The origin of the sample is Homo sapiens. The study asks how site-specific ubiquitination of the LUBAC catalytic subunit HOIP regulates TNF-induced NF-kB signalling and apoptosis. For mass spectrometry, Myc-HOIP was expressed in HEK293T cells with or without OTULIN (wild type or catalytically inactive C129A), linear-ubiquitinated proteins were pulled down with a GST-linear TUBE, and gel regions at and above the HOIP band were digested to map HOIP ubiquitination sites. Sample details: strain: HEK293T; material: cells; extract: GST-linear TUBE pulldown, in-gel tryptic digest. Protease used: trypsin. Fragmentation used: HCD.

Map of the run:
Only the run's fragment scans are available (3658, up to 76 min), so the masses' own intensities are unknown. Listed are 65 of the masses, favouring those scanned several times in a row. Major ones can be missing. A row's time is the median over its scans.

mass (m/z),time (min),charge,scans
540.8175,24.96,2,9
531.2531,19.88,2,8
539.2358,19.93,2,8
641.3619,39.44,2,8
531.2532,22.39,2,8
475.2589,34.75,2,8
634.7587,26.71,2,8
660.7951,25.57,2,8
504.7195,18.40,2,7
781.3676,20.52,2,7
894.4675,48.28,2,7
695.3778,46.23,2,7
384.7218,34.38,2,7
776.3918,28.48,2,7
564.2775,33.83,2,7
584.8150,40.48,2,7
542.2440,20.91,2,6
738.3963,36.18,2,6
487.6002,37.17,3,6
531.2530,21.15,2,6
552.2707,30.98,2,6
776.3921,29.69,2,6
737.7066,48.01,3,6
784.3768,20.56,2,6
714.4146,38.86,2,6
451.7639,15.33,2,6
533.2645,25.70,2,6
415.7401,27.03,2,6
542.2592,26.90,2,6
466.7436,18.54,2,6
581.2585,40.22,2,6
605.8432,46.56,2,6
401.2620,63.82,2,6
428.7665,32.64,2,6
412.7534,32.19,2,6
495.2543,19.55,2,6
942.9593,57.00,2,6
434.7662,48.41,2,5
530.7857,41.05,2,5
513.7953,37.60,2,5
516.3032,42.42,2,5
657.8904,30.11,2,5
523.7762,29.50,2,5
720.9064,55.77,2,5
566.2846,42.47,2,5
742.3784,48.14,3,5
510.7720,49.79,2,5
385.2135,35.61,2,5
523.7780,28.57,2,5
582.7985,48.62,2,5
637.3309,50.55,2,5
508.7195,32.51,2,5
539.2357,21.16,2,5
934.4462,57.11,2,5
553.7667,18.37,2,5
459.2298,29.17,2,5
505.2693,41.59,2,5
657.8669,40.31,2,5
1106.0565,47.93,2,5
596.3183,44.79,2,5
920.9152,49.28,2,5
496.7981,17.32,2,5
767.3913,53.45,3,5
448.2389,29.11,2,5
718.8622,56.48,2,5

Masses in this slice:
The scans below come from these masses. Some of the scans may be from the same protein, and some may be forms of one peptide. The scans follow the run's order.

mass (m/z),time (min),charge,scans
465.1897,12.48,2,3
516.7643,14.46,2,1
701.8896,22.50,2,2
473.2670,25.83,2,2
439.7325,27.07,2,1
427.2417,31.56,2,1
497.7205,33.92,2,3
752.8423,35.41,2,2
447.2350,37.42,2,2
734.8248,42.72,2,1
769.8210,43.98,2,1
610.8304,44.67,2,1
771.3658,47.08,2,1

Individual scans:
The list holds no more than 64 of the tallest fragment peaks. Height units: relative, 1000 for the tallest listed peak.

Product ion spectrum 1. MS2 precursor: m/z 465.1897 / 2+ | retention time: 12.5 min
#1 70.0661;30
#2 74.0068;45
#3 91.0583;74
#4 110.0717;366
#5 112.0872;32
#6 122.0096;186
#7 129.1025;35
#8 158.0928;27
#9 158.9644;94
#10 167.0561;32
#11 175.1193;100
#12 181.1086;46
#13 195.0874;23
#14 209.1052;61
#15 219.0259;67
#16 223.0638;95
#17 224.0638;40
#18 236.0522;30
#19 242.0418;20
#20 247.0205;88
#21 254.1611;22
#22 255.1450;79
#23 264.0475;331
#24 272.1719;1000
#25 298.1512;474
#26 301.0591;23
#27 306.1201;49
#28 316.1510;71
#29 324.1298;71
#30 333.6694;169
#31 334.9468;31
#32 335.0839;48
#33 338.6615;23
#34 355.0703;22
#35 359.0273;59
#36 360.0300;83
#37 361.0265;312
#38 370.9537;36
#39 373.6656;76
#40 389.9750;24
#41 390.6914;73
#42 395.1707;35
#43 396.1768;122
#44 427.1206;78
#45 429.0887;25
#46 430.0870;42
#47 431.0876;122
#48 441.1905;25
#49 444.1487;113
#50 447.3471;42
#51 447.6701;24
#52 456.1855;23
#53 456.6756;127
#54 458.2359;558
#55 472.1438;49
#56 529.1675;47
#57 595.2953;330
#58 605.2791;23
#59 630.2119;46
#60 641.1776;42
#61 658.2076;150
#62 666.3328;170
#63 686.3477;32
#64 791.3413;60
Fragment ions:
* 70.0661 = immonium P
* 110.0717 = immonium H
* 112.0872 = immonium R-NH3
* 122.0096 = a1
* 158.0928 = y1-NH3
* 175.1193 = y1
* 181.1086 = int. AH-CO
* 195.0874 = int. HG
* 209.1052 = int. AH
* 236.0522 = a2
* 247.0205 = b2-NH3
* 254.1611 = y2-H2O
* 255.1450 = y2-NH3
* 264.0475 = b2
* 272.1719 = y2
* 298.1512 = y5++
* 306.1201 = int. HGE-H2O
* 324.1298 = int. HGE
* 333.6694 = y6++
* 335.0839 = b3
* 390.6914 = y7++
* 395.1707 = int. AHGE
* 444.1487 = a4
* 456.1855 = p-H2O++
* 456.6756 = p-NH3++
* 458.2359 = y4
* 472.1438 = b4
* 529.1675 = b5
* 595.2953 = y5
* 630.2119 = a6
* 641.1776 = b6-NH3
* 658.2076 = b6
* 666.3328 = y6
Proposed peptides:
* C[+45.9877]NAHGEPR - 90%
From: E3 ubiquitin-protein ligase RNF31 (RNF31, Q96EP0)

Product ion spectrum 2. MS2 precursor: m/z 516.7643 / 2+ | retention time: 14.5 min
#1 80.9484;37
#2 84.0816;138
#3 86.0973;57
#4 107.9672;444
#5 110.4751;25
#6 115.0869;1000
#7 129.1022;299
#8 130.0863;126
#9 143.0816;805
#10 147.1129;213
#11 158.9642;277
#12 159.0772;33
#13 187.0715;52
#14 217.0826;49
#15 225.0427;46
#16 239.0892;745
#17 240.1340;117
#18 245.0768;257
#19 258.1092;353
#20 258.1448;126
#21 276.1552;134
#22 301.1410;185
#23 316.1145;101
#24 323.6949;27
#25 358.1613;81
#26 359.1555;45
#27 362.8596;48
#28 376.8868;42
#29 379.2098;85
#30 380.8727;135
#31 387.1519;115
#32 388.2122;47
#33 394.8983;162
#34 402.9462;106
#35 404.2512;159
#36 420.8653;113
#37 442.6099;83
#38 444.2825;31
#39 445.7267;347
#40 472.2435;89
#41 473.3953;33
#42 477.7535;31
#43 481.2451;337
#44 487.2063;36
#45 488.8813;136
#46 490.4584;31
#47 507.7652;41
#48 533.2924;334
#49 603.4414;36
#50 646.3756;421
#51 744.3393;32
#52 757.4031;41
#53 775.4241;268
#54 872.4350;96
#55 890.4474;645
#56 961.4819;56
Fragment ions:
* 84.0816 = immonium K-NH3
* 86.0973 = immonium L/I
* 115.0869 = a2
* 129.1022 = y1-H2O
* 130.0863 = y1-NH3
* 143.0816 = b2
* 147.1129 = y1
* 159.0772 = int. AD-CO
* 187.0715 = int. AD
* 217.0826 = int. DE-CO
* 245.0768 = int. DE
* 258.1092 = b3
* 258.1448 = y2-H2O
* 276.1552 = y2
* 316.1145 = int. ADE
* 323.6949 = y5++
* 358.1613 = int. DEI
* 359.1555 = a4
* 379.2098 = y6-H2O++
* 387.1519 = b4
* 388.2122 = y6++
* 404.2512 = y3
* 445.7267 = y7++
* 472.2435 = y8-H2O++
* 481.2451 = y8++
* 487.2063 = int. DEIE
* 507.7652 = p-H2O++
* 533.2924 = y4
* 646.3756 = y5
* 757.4031 = y6-H2O
* 775.4241 = y6
* 872.4350 = y7-H2O
* 890.4474 = y7
* 961.4819 = y8
Proposed peptides:
* AADEIEKEK - 99%
From: Ubiquitin thioesterase otulin (OTULIN, Q96BN8)

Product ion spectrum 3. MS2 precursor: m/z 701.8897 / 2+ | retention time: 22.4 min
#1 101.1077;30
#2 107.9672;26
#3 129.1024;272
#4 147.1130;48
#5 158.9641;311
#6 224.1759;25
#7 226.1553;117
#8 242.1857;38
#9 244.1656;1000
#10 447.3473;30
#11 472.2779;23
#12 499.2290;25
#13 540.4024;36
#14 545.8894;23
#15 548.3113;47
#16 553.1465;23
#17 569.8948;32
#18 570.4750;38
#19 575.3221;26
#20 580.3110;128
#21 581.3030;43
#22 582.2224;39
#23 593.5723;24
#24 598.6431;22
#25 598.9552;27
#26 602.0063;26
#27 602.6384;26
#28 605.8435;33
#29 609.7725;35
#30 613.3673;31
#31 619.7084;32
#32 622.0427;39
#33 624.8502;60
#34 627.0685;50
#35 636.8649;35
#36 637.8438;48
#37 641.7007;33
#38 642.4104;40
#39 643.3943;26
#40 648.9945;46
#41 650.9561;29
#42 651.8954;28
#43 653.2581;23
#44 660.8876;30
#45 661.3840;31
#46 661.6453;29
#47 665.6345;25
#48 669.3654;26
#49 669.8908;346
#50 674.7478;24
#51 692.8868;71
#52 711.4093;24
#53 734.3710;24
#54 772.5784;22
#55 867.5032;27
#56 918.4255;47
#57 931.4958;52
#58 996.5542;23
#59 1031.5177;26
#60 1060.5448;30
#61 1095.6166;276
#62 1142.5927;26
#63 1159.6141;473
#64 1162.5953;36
Fragment ions:
* 101.1077 = a1
* 129.1024 = y1-H2O
* 147.1130 = y1
* 224.1759 = b2-H2O
* 226.1553 = y2-H2O
* 242.1857 = b2
* 244.1656 = y2
* 472.2779 = b4
* 580.3110 = b10++
* 581.3030 = y10++
* 605.8435 = y11-CH4SO++
* 637.8438 = y11++
* 669.8908 = p-CH4SO++
* 692.8868 = p-H2O++
* 867.5032 = y8-CH4SO
* 931.4958 = y8
* 996.5542 = y9-CH4SO
* 1060.5448 = y9
* 1095.6166 = b10-CH4SO
* 1142.5927 = b10-NH3
* 1159.6141 = b10
Proposed peptides:
* KLTEGVLM[Oxidation]RDPK - 99%
From: E3 ubiquitin-protein ligase RNF31 (RNF31, Q96EP0)

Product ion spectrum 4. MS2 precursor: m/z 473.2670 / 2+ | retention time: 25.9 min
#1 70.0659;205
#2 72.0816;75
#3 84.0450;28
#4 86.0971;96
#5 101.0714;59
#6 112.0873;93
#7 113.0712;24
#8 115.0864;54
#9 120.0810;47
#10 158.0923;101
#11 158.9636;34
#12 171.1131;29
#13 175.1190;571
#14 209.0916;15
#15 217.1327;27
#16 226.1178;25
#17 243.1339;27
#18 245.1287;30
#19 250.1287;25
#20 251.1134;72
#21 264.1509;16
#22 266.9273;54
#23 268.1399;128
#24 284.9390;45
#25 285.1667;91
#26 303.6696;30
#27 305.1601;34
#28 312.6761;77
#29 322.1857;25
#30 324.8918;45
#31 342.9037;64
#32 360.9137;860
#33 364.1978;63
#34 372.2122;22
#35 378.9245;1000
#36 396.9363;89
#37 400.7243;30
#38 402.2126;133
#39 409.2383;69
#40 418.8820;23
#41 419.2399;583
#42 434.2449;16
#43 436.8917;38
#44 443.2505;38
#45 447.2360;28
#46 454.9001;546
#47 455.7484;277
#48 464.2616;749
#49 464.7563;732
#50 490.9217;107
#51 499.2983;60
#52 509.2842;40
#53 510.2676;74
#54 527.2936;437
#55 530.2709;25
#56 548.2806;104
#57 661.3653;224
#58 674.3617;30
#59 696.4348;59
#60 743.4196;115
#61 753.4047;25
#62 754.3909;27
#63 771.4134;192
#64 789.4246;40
Fragment ions:
* 70.0659 = immonium P
* 84.0450 = immonium E-H2O
* 86.0971 = immonium L/I
* 101.0714 = a1
* 112.0873 = immonium R-NH3
* 120.0810 = immonium F
* 158.0923 = y1-NH3
* 175.1190 = y1
* 217.1327 = int. PF-CO
* 243.1339 = int. LE
* 245.1287 = int. PF
* 264.1509 = b4++
* 268.1399 = b2-NH3
* 285.1667 = b2
* 303.6696 = b5-H2O++
* 305.1601 = y2-NH3
* 312.6761 = b5++
* 322.1857 = y2
* 400.7243 = y6-NH3++
* 402.2126 = y3-NH3
* 409.2383 = y6++
* 419.2399 = y3
* 464.2616 = p-H2O++
* 464.7563 = p-NH3++
* 499.2983 = a4
* 509.2842 = b4-H2O
* 510.2676 = b4-NH3
* 527.2936 = b4
* 530.2709 = y4-H2O
* 548.2806 = y4
* 661.3653 = y5
* 743.4196 = a6
* 753.4047 = b6-H2O
* 754.3909 = b6-NH3
* 771.4134 = b6
Proposed peptides:
* QRLEPFR - 99%
From: E3 ubiquitin-protein ligase RNF31 (RNF31, Q96EP0)

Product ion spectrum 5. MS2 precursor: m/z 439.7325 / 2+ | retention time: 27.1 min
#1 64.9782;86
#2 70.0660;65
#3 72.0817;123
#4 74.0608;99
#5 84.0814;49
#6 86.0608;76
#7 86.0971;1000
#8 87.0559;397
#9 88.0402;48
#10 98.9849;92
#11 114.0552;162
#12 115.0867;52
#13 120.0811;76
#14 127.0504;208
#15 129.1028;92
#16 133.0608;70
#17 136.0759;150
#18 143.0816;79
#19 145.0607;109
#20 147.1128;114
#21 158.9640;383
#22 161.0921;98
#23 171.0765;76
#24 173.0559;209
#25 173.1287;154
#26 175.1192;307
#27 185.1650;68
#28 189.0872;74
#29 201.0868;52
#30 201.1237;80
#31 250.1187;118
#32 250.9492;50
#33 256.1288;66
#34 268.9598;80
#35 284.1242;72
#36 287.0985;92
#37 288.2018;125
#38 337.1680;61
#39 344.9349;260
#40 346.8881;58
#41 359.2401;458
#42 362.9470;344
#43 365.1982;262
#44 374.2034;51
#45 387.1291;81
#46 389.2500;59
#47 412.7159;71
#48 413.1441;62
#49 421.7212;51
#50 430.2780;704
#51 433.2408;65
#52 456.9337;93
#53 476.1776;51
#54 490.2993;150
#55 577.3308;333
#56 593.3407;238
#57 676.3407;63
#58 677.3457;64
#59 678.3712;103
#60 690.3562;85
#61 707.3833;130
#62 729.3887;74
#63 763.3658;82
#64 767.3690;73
Fragment ions:
* 74.0608 = immonium T
* 86.0608 = a1
* 86.0971 = immonium L/I
* 114.0552 = b1
* 175.1192 = y1
* 201.0868 = b2
* 284.1242 = b3-H2O
* 288.2018 = y2
* 374.2034 = y7-H2O++
* 389.2500 = y3
* 490.2993 = y4
* 577.3308 = y5
* 678.3712 = y6
Proposed peptides:
* [Acetyl]-ASTSTTIR - 99%
From: Keratin, type II cytoskeletal 6B (KRT6B, P04259) (or a close relative), a common contaminant

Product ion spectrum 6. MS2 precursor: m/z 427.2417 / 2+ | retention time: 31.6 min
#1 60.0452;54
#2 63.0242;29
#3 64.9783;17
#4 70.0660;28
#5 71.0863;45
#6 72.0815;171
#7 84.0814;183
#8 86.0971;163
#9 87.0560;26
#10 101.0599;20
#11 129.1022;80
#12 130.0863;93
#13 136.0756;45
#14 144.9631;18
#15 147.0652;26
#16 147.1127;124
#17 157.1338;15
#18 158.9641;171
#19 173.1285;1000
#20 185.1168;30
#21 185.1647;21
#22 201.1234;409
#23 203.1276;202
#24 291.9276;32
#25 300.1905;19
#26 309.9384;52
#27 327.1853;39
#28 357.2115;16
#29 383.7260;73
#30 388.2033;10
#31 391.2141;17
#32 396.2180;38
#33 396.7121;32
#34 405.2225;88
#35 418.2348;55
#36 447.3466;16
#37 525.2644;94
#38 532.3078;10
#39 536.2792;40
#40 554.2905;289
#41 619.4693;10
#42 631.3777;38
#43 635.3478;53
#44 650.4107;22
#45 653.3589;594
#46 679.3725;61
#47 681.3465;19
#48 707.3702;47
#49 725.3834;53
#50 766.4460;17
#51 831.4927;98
Fragment ions: no assignments
Proposed peptides: unidentified

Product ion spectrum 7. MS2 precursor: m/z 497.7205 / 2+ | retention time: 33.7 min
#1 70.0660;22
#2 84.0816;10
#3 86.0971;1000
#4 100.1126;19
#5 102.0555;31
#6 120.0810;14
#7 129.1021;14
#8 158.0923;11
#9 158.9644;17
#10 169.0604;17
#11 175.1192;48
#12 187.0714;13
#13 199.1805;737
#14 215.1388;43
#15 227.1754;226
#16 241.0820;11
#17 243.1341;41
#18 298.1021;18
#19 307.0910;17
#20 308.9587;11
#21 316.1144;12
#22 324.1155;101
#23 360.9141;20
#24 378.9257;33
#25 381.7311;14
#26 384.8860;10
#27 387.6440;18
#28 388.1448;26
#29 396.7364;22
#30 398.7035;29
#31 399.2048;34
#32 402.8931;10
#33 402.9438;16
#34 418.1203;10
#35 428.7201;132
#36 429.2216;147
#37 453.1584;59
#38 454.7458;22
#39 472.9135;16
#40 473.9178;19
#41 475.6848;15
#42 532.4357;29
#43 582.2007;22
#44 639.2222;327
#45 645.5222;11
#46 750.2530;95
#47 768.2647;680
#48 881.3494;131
Fragment ions:
* 86.0971 = immonium L/I
* 102.0555 = immonium E
* 158.0923 = y1-NH3
* 169.0604 = int. EG-H2O
* 175.1192 = y1
* 187.0714 = int. EG
* 199.1805 = a2
* 215.1388 = int. LE-CO
* 227.1754 = b2
* 243.1341 = int. LE
* 298.1021 = int. EGE-H2O
* 307.0910 = y2-NH3
* 316.1144 = int. EGE
* 324.1155 = y2
* 453.1584 = y3
* 582.2007 = y4
* 639.2222 = y5
* 750.2530 = y6-H2O
* 768.2647 = y6
* 881.3494 = y7
Proposed peptides:
* LLEGEEC[+45.9877]R - 90%
From: Keratin, type II cytoskeletal 2 epidermal (KRT2, P35908) (or a close relative), a common contaminant

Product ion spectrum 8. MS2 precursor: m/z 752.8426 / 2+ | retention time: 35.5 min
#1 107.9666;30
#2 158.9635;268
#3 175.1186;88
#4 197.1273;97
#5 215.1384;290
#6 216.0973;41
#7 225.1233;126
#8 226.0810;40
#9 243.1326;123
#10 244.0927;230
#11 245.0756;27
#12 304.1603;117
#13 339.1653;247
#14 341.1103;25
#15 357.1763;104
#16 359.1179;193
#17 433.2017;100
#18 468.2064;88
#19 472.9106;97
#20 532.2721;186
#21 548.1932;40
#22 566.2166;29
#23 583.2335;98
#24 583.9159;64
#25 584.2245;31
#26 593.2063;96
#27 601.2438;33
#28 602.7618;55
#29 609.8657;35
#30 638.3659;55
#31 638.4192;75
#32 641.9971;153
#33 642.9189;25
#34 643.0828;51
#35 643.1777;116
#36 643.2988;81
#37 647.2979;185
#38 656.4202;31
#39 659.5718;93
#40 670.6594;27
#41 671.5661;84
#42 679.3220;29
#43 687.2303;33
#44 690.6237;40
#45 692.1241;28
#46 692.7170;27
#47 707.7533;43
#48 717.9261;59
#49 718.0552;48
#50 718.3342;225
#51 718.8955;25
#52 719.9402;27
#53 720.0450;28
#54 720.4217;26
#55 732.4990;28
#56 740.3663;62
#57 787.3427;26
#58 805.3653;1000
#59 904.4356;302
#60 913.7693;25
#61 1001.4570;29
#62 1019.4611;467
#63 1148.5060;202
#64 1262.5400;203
Fragment ions:
* 175.1186 = y1
* 215.1384 = a2
* 216.0973 = int. NE-CO
* 225.1233 = b2-H2O
* 226.0810 = int. NE-H2O
* 243.1326 = b2
* 244.0927 = int. NE
* 245.0756 = int. ED
* 304.1603 = y2
* 339.1653 = b3-H2O
* 341.1103 = int. NED-H2O
* 357.1763 = b3
* 359.1179 = int. NED
* 433.2017 = y3
* 468.2064 = b4-H2O
* 532.2721 = y4
* 583.2335 = b5-H2O
* 584.2245 = b5-NH3
* 601.2438 = b5
* 647.2979 = y5
* 718.3342 = y6
* 787.3427 = b7
* 805.3653 = y7
* 904.4356 = y8
* 1001.4570 = y9-H2O
* 1019.4611 = y9
* 1148.5060 = y10
* 1262.5400 = y11
Proposed peptides:
* ELNEDVSADVEER - 99%
From: Gem-associated protein 5 (GEMIN5, Q8TEQ6)

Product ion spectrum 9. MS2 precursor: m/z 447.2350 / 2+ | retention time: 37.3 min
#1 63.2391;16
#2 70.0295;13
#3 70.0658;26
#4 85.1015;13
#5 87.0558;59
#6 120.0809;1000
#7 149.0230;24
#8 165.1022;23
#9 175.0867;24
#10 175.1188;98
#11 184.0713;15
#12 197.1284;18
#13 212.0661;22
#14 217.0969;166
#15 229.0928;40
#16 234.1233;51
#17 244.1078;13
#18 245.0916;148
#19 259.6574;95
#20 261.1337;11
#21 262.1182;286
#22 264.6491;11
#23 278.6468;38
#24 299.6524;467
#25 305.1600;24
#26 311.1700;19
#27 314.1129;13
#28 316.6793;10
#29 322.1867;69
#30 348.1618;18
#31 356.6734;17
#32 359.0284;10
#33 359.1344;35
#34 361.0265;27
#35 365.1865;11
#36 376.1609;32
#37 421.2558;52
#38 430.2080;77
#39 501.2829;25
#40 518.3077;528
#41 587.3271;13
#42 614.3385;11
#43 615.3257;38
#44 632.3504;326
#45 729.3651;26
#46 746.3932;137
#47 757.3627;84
Fragment ions:
* 70.0658 = immonium P
* 87.0558 = immonium N
* 120.0809 = immonium F
* 175.1188 = y1
* 197.1284 = int. PV
* 229.0928 = int. NN
* 234.1233 = a2
* 244.1078 = b2-H2O
* 245.0916 = b2-NH3
* 259.6574 = y4++
* 262.1182 = b2
* 305.1600 = y2-NH3
* 311.1700 = int. NPV
* 316.6793 = y5++
* 322.1867 = y2
* 348.1618 = a3
* 359.1344 = b3-NH3
* 365.1865 = y6-NH3++
* 376.1609 = b3
* 421.2558 = y3
* 501.2829 = y4-NH3
* 518.3077 = y4
* 615.3257 = y5-NH3
* 632.3504 = y5
* 729.3651 = y6-NH3
* 746.3932 = y6
Proposed peptides:
* FNNPVFR - 99%
From: E3 ubiquitin-protein ligase RNF31 (RNF31, Q96EP0)

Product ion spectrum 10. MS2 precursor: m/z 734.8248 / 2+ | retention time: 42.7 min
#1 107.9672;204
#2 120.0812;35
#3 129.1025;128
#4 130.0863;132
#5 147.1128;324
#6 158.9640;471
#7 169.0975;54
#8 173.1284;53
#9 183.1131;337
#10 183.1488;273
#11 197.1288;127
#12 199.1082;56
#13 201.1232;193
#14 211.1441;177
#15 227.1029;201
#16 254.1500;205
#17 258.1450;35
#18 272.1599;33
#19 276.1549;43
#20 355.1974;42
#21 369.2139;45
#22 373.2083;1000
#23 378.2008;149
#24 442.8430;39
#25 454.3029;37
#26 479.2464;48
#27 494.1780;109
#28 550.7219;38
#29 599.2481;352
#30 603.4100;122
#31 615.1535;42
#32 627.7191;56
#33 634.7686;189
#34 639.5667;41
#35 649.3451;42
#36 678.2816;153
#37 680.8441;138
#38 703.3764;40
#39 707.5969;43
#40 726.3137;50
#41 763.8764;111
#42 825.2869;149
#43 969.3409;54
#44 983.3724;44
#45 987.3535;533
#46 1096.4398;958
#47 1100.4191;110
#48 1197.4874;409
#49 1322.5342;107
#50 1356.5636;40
Fragment ions:
* 129.1025 = y1-H2O
* 130.0863 = y1-NH3
* 147.1128 = y1
* 169.0975 = int. AP
* 173.1284 = a2
* 183.1131 = b2-H2O
* 183.1488 = int. PL-CO
* 199.1082 = int. PE-CO
* 201.1232 = b2
* 211.1441 = int. PL
* 227.1029 = int. PE
* 254.1500 = b3-H2O
* 258.1450 = y2-H2O
* 272.1599 = b3
* 276.1549 = y2
* 355.1974 = y3-H2O
* 369.2139 = b4
* 373.2083 = y3
* 494.1780 = y9++
* 550.7219 = y10++
* 599.2481 = y11++
* 615.1535 = int. PSSC[+45.9877]GD[+21.9819]
* 634.7686 = y12++
* 678.2816 = y13++
* 726.3137 = p-NH3++
* 969.3409 = y9-H2O
* 987.3535 = y9
* 1096.4398 = b11
* 1197.4874 = y11
* 1322.5342 = b13
Proposed peptides:
* LSAPLPSSC[Methylthio]GDPEK with a sodium ion in place of a proton (+21.982 Da); the site is not settled - 40%
From: E3 ubiquitin-protein ligase RNF31 (RNF31, Q96EP0), if the peptide is right

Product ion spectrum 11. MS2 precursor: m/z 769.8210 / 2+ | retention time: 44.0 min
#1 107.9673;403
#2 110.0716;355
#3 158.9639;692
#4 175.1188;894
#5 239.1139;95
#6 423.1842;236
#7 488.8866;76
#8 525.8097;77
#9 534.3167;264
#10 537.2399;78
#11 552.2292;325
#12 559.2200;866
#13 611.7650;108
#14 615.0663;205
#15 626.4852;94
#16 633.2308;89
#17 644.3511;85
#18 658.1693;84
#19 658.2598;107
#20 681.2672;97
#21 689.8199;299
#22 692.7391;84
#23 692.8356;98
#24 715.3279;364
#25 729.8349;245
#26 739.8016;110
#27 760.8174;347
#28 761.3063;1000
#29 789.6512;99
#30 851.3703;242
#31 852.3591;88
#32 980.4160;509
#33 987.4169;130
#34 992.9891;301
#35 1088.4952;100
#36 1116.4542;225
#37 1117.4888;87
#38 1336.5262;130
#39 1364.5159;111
Fragment ions:
* 110.0716 = immonium H
* 175.1188 = y1
* 423.1842 = y3
* 552.2292 = y4
* 559.2200 = b5
* 633.2308 = b11++
* 681.2672 = y5
* 760.8174 = p-H2O++
* 761.3063 = p-NH3++
* 851.3703 = y7
* 980.4160 = y8
* 987.4169 = b9
* 1116.4542 = b10
* 1336.5262 = a12
* 1364.5159 = b12
Proposed peptides:
* HGNLDEAVEEC[Methylthio]VR plus a sodium ion in place of a proton (+21.982 Da), site not determined - 40%
From: E3 ubiquitin-protein ligase RNF31 (RNF31, Q96EP0), if the peptide is right

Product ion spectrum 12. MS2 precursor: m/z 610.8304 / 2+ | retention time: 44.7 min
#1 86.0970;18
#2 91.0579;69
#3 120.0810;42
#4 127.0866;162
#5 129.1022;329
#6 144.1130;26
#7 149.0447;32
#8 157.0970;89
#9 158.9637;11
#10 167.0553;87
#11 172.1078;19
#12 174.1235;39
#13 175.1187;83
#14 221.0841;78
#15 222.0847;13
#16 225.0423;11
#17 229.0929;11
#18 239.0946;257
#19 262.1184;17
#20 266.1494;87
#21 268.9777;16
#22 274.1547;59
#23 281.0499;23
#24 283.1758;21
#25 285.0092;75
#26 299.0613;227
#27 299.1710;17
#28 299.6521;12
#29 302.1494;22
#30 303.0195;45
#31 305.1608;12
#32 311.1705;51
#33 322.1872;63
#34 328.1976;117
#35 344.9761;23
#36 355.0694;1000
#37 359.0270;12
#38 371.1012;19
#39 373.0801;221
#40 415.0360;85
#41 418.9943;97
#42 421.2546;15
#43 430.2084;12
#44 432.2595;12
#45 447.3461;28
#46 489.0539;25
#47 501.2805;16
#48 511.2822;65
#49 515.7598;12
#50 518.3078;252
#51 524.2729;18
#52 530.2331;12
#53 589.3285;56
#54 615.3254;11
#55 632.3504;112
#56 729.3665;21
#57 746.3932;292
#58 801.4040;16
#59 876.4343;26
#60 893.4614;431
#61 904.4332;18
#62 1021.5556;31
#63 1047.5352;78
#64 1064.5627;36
Compared with scan 9, the neutral mass is about 327.19 Da heavier. The peaks in common include that scan's y1, y2, y3, y4, y5 and y6.
Fragment ions:
* 120.0810 = immonium F
* 129.1022 = a2
* 157.0970 = b2
* 175.1187 = y1
* 305.1608 = y2-NH3
* 311.1705 = b3-NH3
* 322.1872 = y2
* 328.1976 = b3
* 421.2546 = y3
* 501.2805 = y4-NH3
* 518.3078 = y4
* 524.2729 = y8-NH3++
* 615.3254 = y5-NH3
* 632.3504 = y5
* 729.3665 = y6-NH3
* 746.3932 = y6
* 876.4343 = y7-NH3
* 893.4614 = y7
* 1047.5352 = y8-NH3
* 1064.5627 = y8
Proposed peptides:
* GVK[Carbamyl]FNNPVFR - 90%
From: E3 ubiquitin-protein ligase RNF31 (RNF31, Q96EP0)

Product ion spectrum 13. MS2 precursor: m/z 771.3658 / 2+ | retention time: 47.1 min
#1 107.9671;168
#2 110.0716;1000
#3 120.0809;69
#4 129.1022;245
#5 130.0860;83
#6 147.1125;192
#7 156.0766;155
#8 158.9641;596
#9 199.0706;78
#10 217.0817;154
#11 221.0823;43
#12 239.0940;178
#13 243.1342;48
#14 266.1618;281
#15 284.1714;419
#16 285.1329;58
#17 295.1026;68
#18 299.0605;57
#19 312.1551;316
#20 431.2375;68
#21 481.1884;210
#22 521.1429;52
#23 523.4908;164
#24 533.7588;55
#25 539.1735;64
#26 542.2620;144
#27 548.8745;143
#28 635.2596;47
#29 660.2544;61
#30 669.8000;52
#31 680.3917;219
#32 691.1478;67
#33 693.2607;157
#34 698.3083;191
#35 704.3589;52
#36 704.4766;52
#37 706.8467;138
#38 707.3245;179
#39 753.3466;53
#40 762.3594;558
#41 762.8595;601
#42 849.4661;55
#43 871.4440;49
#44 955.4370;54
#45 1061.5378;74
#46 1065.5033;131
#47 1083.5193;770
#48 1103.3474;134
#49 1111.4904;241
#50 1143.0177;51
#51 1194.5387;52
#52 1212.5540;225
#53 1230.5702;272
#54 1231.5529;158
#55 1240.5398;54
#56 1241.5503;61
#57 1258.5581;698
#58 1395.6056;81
Fragment ions:
* 110.0716 = immonium H
* 120.0809 = immonium F
* 129.1022 = y1-H2O
* 130.0860 = y1-NH3
* 147.1125 = y1
* 199.0706 = b2-H2O
* 217.0817 = b2
* 266.1618 = y2-H2O
* 284.1714 = y2
* 285.1329 = int. FH
* 312.1551 = b3-H2O
* 431.2375 = y3
* 481.1884 = b4
* 693.2607 = b6
* 698.3083 = b12++
* 706.8467 = y12++
* 762.3594 = p-H2O++
* 762.8595 = p-NH3++
* 849.4661 = y7
* 1061.5378 = y9
* 1111.4904 = b10
* 1194.5387 = y10-H2O
* 1212.5540 = y10
* 1230.5702 = a11
* 1240.5398 = b11-H2O
* 1241.5503 = b11-H2O 13C
* 1258.5581 = b11
* 1395.6056 = b12
Proposed peptides:
* ESLEPDAYALFHK + a sodium ion in place of a proton (+21.982 Da) (site open) - 90%
From: E3 ubiquitin-protein ligase RNF31 (RNF31, Q96EP0)

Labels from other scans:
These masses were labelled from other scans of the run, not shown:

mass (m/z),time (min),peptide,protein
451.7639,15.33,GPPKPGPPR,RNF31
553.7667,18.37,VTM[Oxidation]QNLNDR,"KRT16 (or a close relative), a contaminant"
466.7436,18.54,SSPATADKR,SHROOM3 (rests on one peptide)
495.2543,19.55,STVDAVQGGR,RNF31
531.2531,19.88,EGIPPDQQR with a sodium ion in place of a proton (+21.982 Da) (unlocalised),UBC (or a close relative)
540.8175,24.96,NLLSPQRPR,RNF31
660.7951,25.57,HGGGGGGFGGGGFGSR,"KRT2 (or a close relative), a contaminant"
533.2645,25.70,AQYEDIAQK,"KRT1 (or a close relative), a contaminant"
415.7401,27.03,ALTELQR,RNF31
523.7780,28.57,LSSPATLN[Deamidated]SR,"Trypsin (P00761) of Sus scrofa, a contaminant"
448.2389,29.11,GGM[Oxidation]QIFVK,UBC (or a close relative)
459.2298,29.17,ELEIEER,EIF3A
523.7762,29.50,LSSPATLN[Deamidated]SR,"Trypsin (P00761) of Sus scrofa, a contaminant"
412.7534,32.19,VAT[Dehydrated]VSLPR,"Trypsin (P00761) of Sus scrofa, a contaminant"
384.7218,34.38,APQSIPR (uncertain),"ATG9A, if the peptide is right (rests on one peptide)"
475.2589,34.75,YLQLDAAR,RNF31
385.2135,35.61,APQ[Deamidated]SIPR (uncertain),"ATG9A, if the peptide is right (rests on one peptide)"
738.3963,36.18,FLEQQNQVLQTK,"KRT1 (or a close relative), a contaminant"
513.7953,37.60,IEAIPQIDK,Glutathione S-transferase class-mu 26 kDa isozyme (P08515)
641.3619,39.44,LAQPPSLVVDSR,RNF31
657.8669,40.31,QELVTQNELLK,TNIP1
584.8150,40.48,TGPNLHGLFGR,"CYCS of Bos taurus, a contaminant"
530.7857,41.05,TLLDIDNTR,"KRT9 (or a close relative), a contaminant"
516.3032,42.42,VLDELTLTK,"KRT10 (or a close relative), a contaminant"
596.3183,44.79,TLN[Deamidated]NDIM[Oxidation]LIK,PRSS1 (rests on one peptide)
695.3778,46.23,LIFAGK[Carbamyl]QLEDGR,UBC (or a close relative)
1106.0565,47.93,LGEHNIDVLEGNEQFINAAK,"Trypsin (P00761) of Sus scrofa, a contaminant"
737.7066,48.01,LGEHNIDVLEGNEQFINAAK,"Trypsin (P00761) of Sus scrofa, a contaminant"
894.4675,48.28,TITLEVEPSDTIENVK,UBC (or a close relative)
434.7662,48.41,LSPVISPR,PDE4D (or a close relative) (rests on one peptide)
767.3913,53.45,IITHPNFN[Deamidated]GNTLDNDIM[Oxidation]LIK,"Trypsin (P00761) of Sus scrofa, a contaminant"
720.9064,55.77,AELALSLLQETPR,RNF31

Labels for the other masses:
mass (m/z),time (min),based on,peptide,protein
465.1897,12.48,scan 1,C[+45.9877]NAHGEPR,RNF31
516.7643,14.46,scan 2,AADEIEKEK,OTULIN
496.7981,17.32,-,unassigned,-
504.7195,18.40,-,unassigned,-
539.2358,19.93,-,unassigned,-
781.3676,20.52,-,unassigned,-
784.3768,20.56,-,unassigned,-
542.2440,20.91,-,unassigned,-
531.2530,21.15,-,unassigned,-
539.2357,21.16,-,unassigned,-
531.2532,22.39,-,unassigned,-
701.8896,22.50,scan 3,KLTEGVLM[Oxidation]RDPK,RNF31
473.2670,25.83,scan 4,QRLEPFR,RNF31
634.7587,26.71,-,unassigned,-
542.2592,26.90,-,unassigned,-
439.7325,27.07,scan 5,[Acetyl]-ASTSTTIR,"KRT6B (or a close relative), a contaminant"
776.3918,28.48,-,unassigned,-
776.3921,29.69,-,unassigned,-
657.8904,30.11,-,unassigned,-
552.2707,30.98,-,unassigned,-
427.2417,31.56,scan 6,unassigned,-
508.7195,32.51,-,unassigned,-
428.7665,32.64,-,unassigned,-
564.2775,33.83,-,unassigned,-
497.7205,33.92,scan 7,LLEGEEC[+45.9877]R,"KRT2 (or a close relative), a contaminant"
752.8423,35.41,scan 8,ELNEDVSADVEER,GEMIN5
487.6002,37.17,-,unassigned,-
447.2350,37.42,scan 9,FNNPVFR,RNF31
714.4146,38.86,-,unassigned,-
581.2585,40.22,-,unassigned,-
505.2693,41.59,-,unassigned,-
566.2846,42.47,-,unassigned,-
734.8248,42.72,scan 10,LSAPLPSSC[Methylthio]GDPEK with a sodium ion in place of a proton (+21.982 Da) (unlocalised) (only a guess),"RNF31, if the peptide is right"
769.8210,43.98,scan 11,"HGNLDEAVEEC[Methylthio]VR plus a sodium ion in place of a proton (+21.982 Da), site not determined (only a guess)","RNF31, if the peptide is right"
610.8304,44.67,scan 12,GVK[Carbamyl]FNNPVFR,RNF31
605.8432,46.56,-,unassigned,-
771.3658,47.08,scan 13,ESLEPDAYALFHK with a sodium ion in place of a proton (+21.982 Da) (unlocalised),RNF31
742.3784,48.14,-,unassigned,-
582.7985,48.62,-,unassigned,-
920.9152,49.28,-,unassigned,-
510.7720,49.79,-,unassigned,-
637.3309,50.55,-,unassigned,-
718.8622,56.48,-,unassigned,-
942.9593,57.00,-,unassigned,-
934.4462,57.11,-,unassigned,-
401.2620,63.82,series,"probably a PEG-type polymer or detergent, in a series 44.026 Da apart in neutral mass",-

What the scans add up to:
- Scans 1, 3, 4, 9, 12 and 13: 6 peptides of E3 ubiquitin-protein ligase RNF31 (RNF31, Q96EP0). These scans cover residues 59-66, 97-106, 615-621 and 771-795 of its 1072 residues. Scans 10 and 11 may belong here too.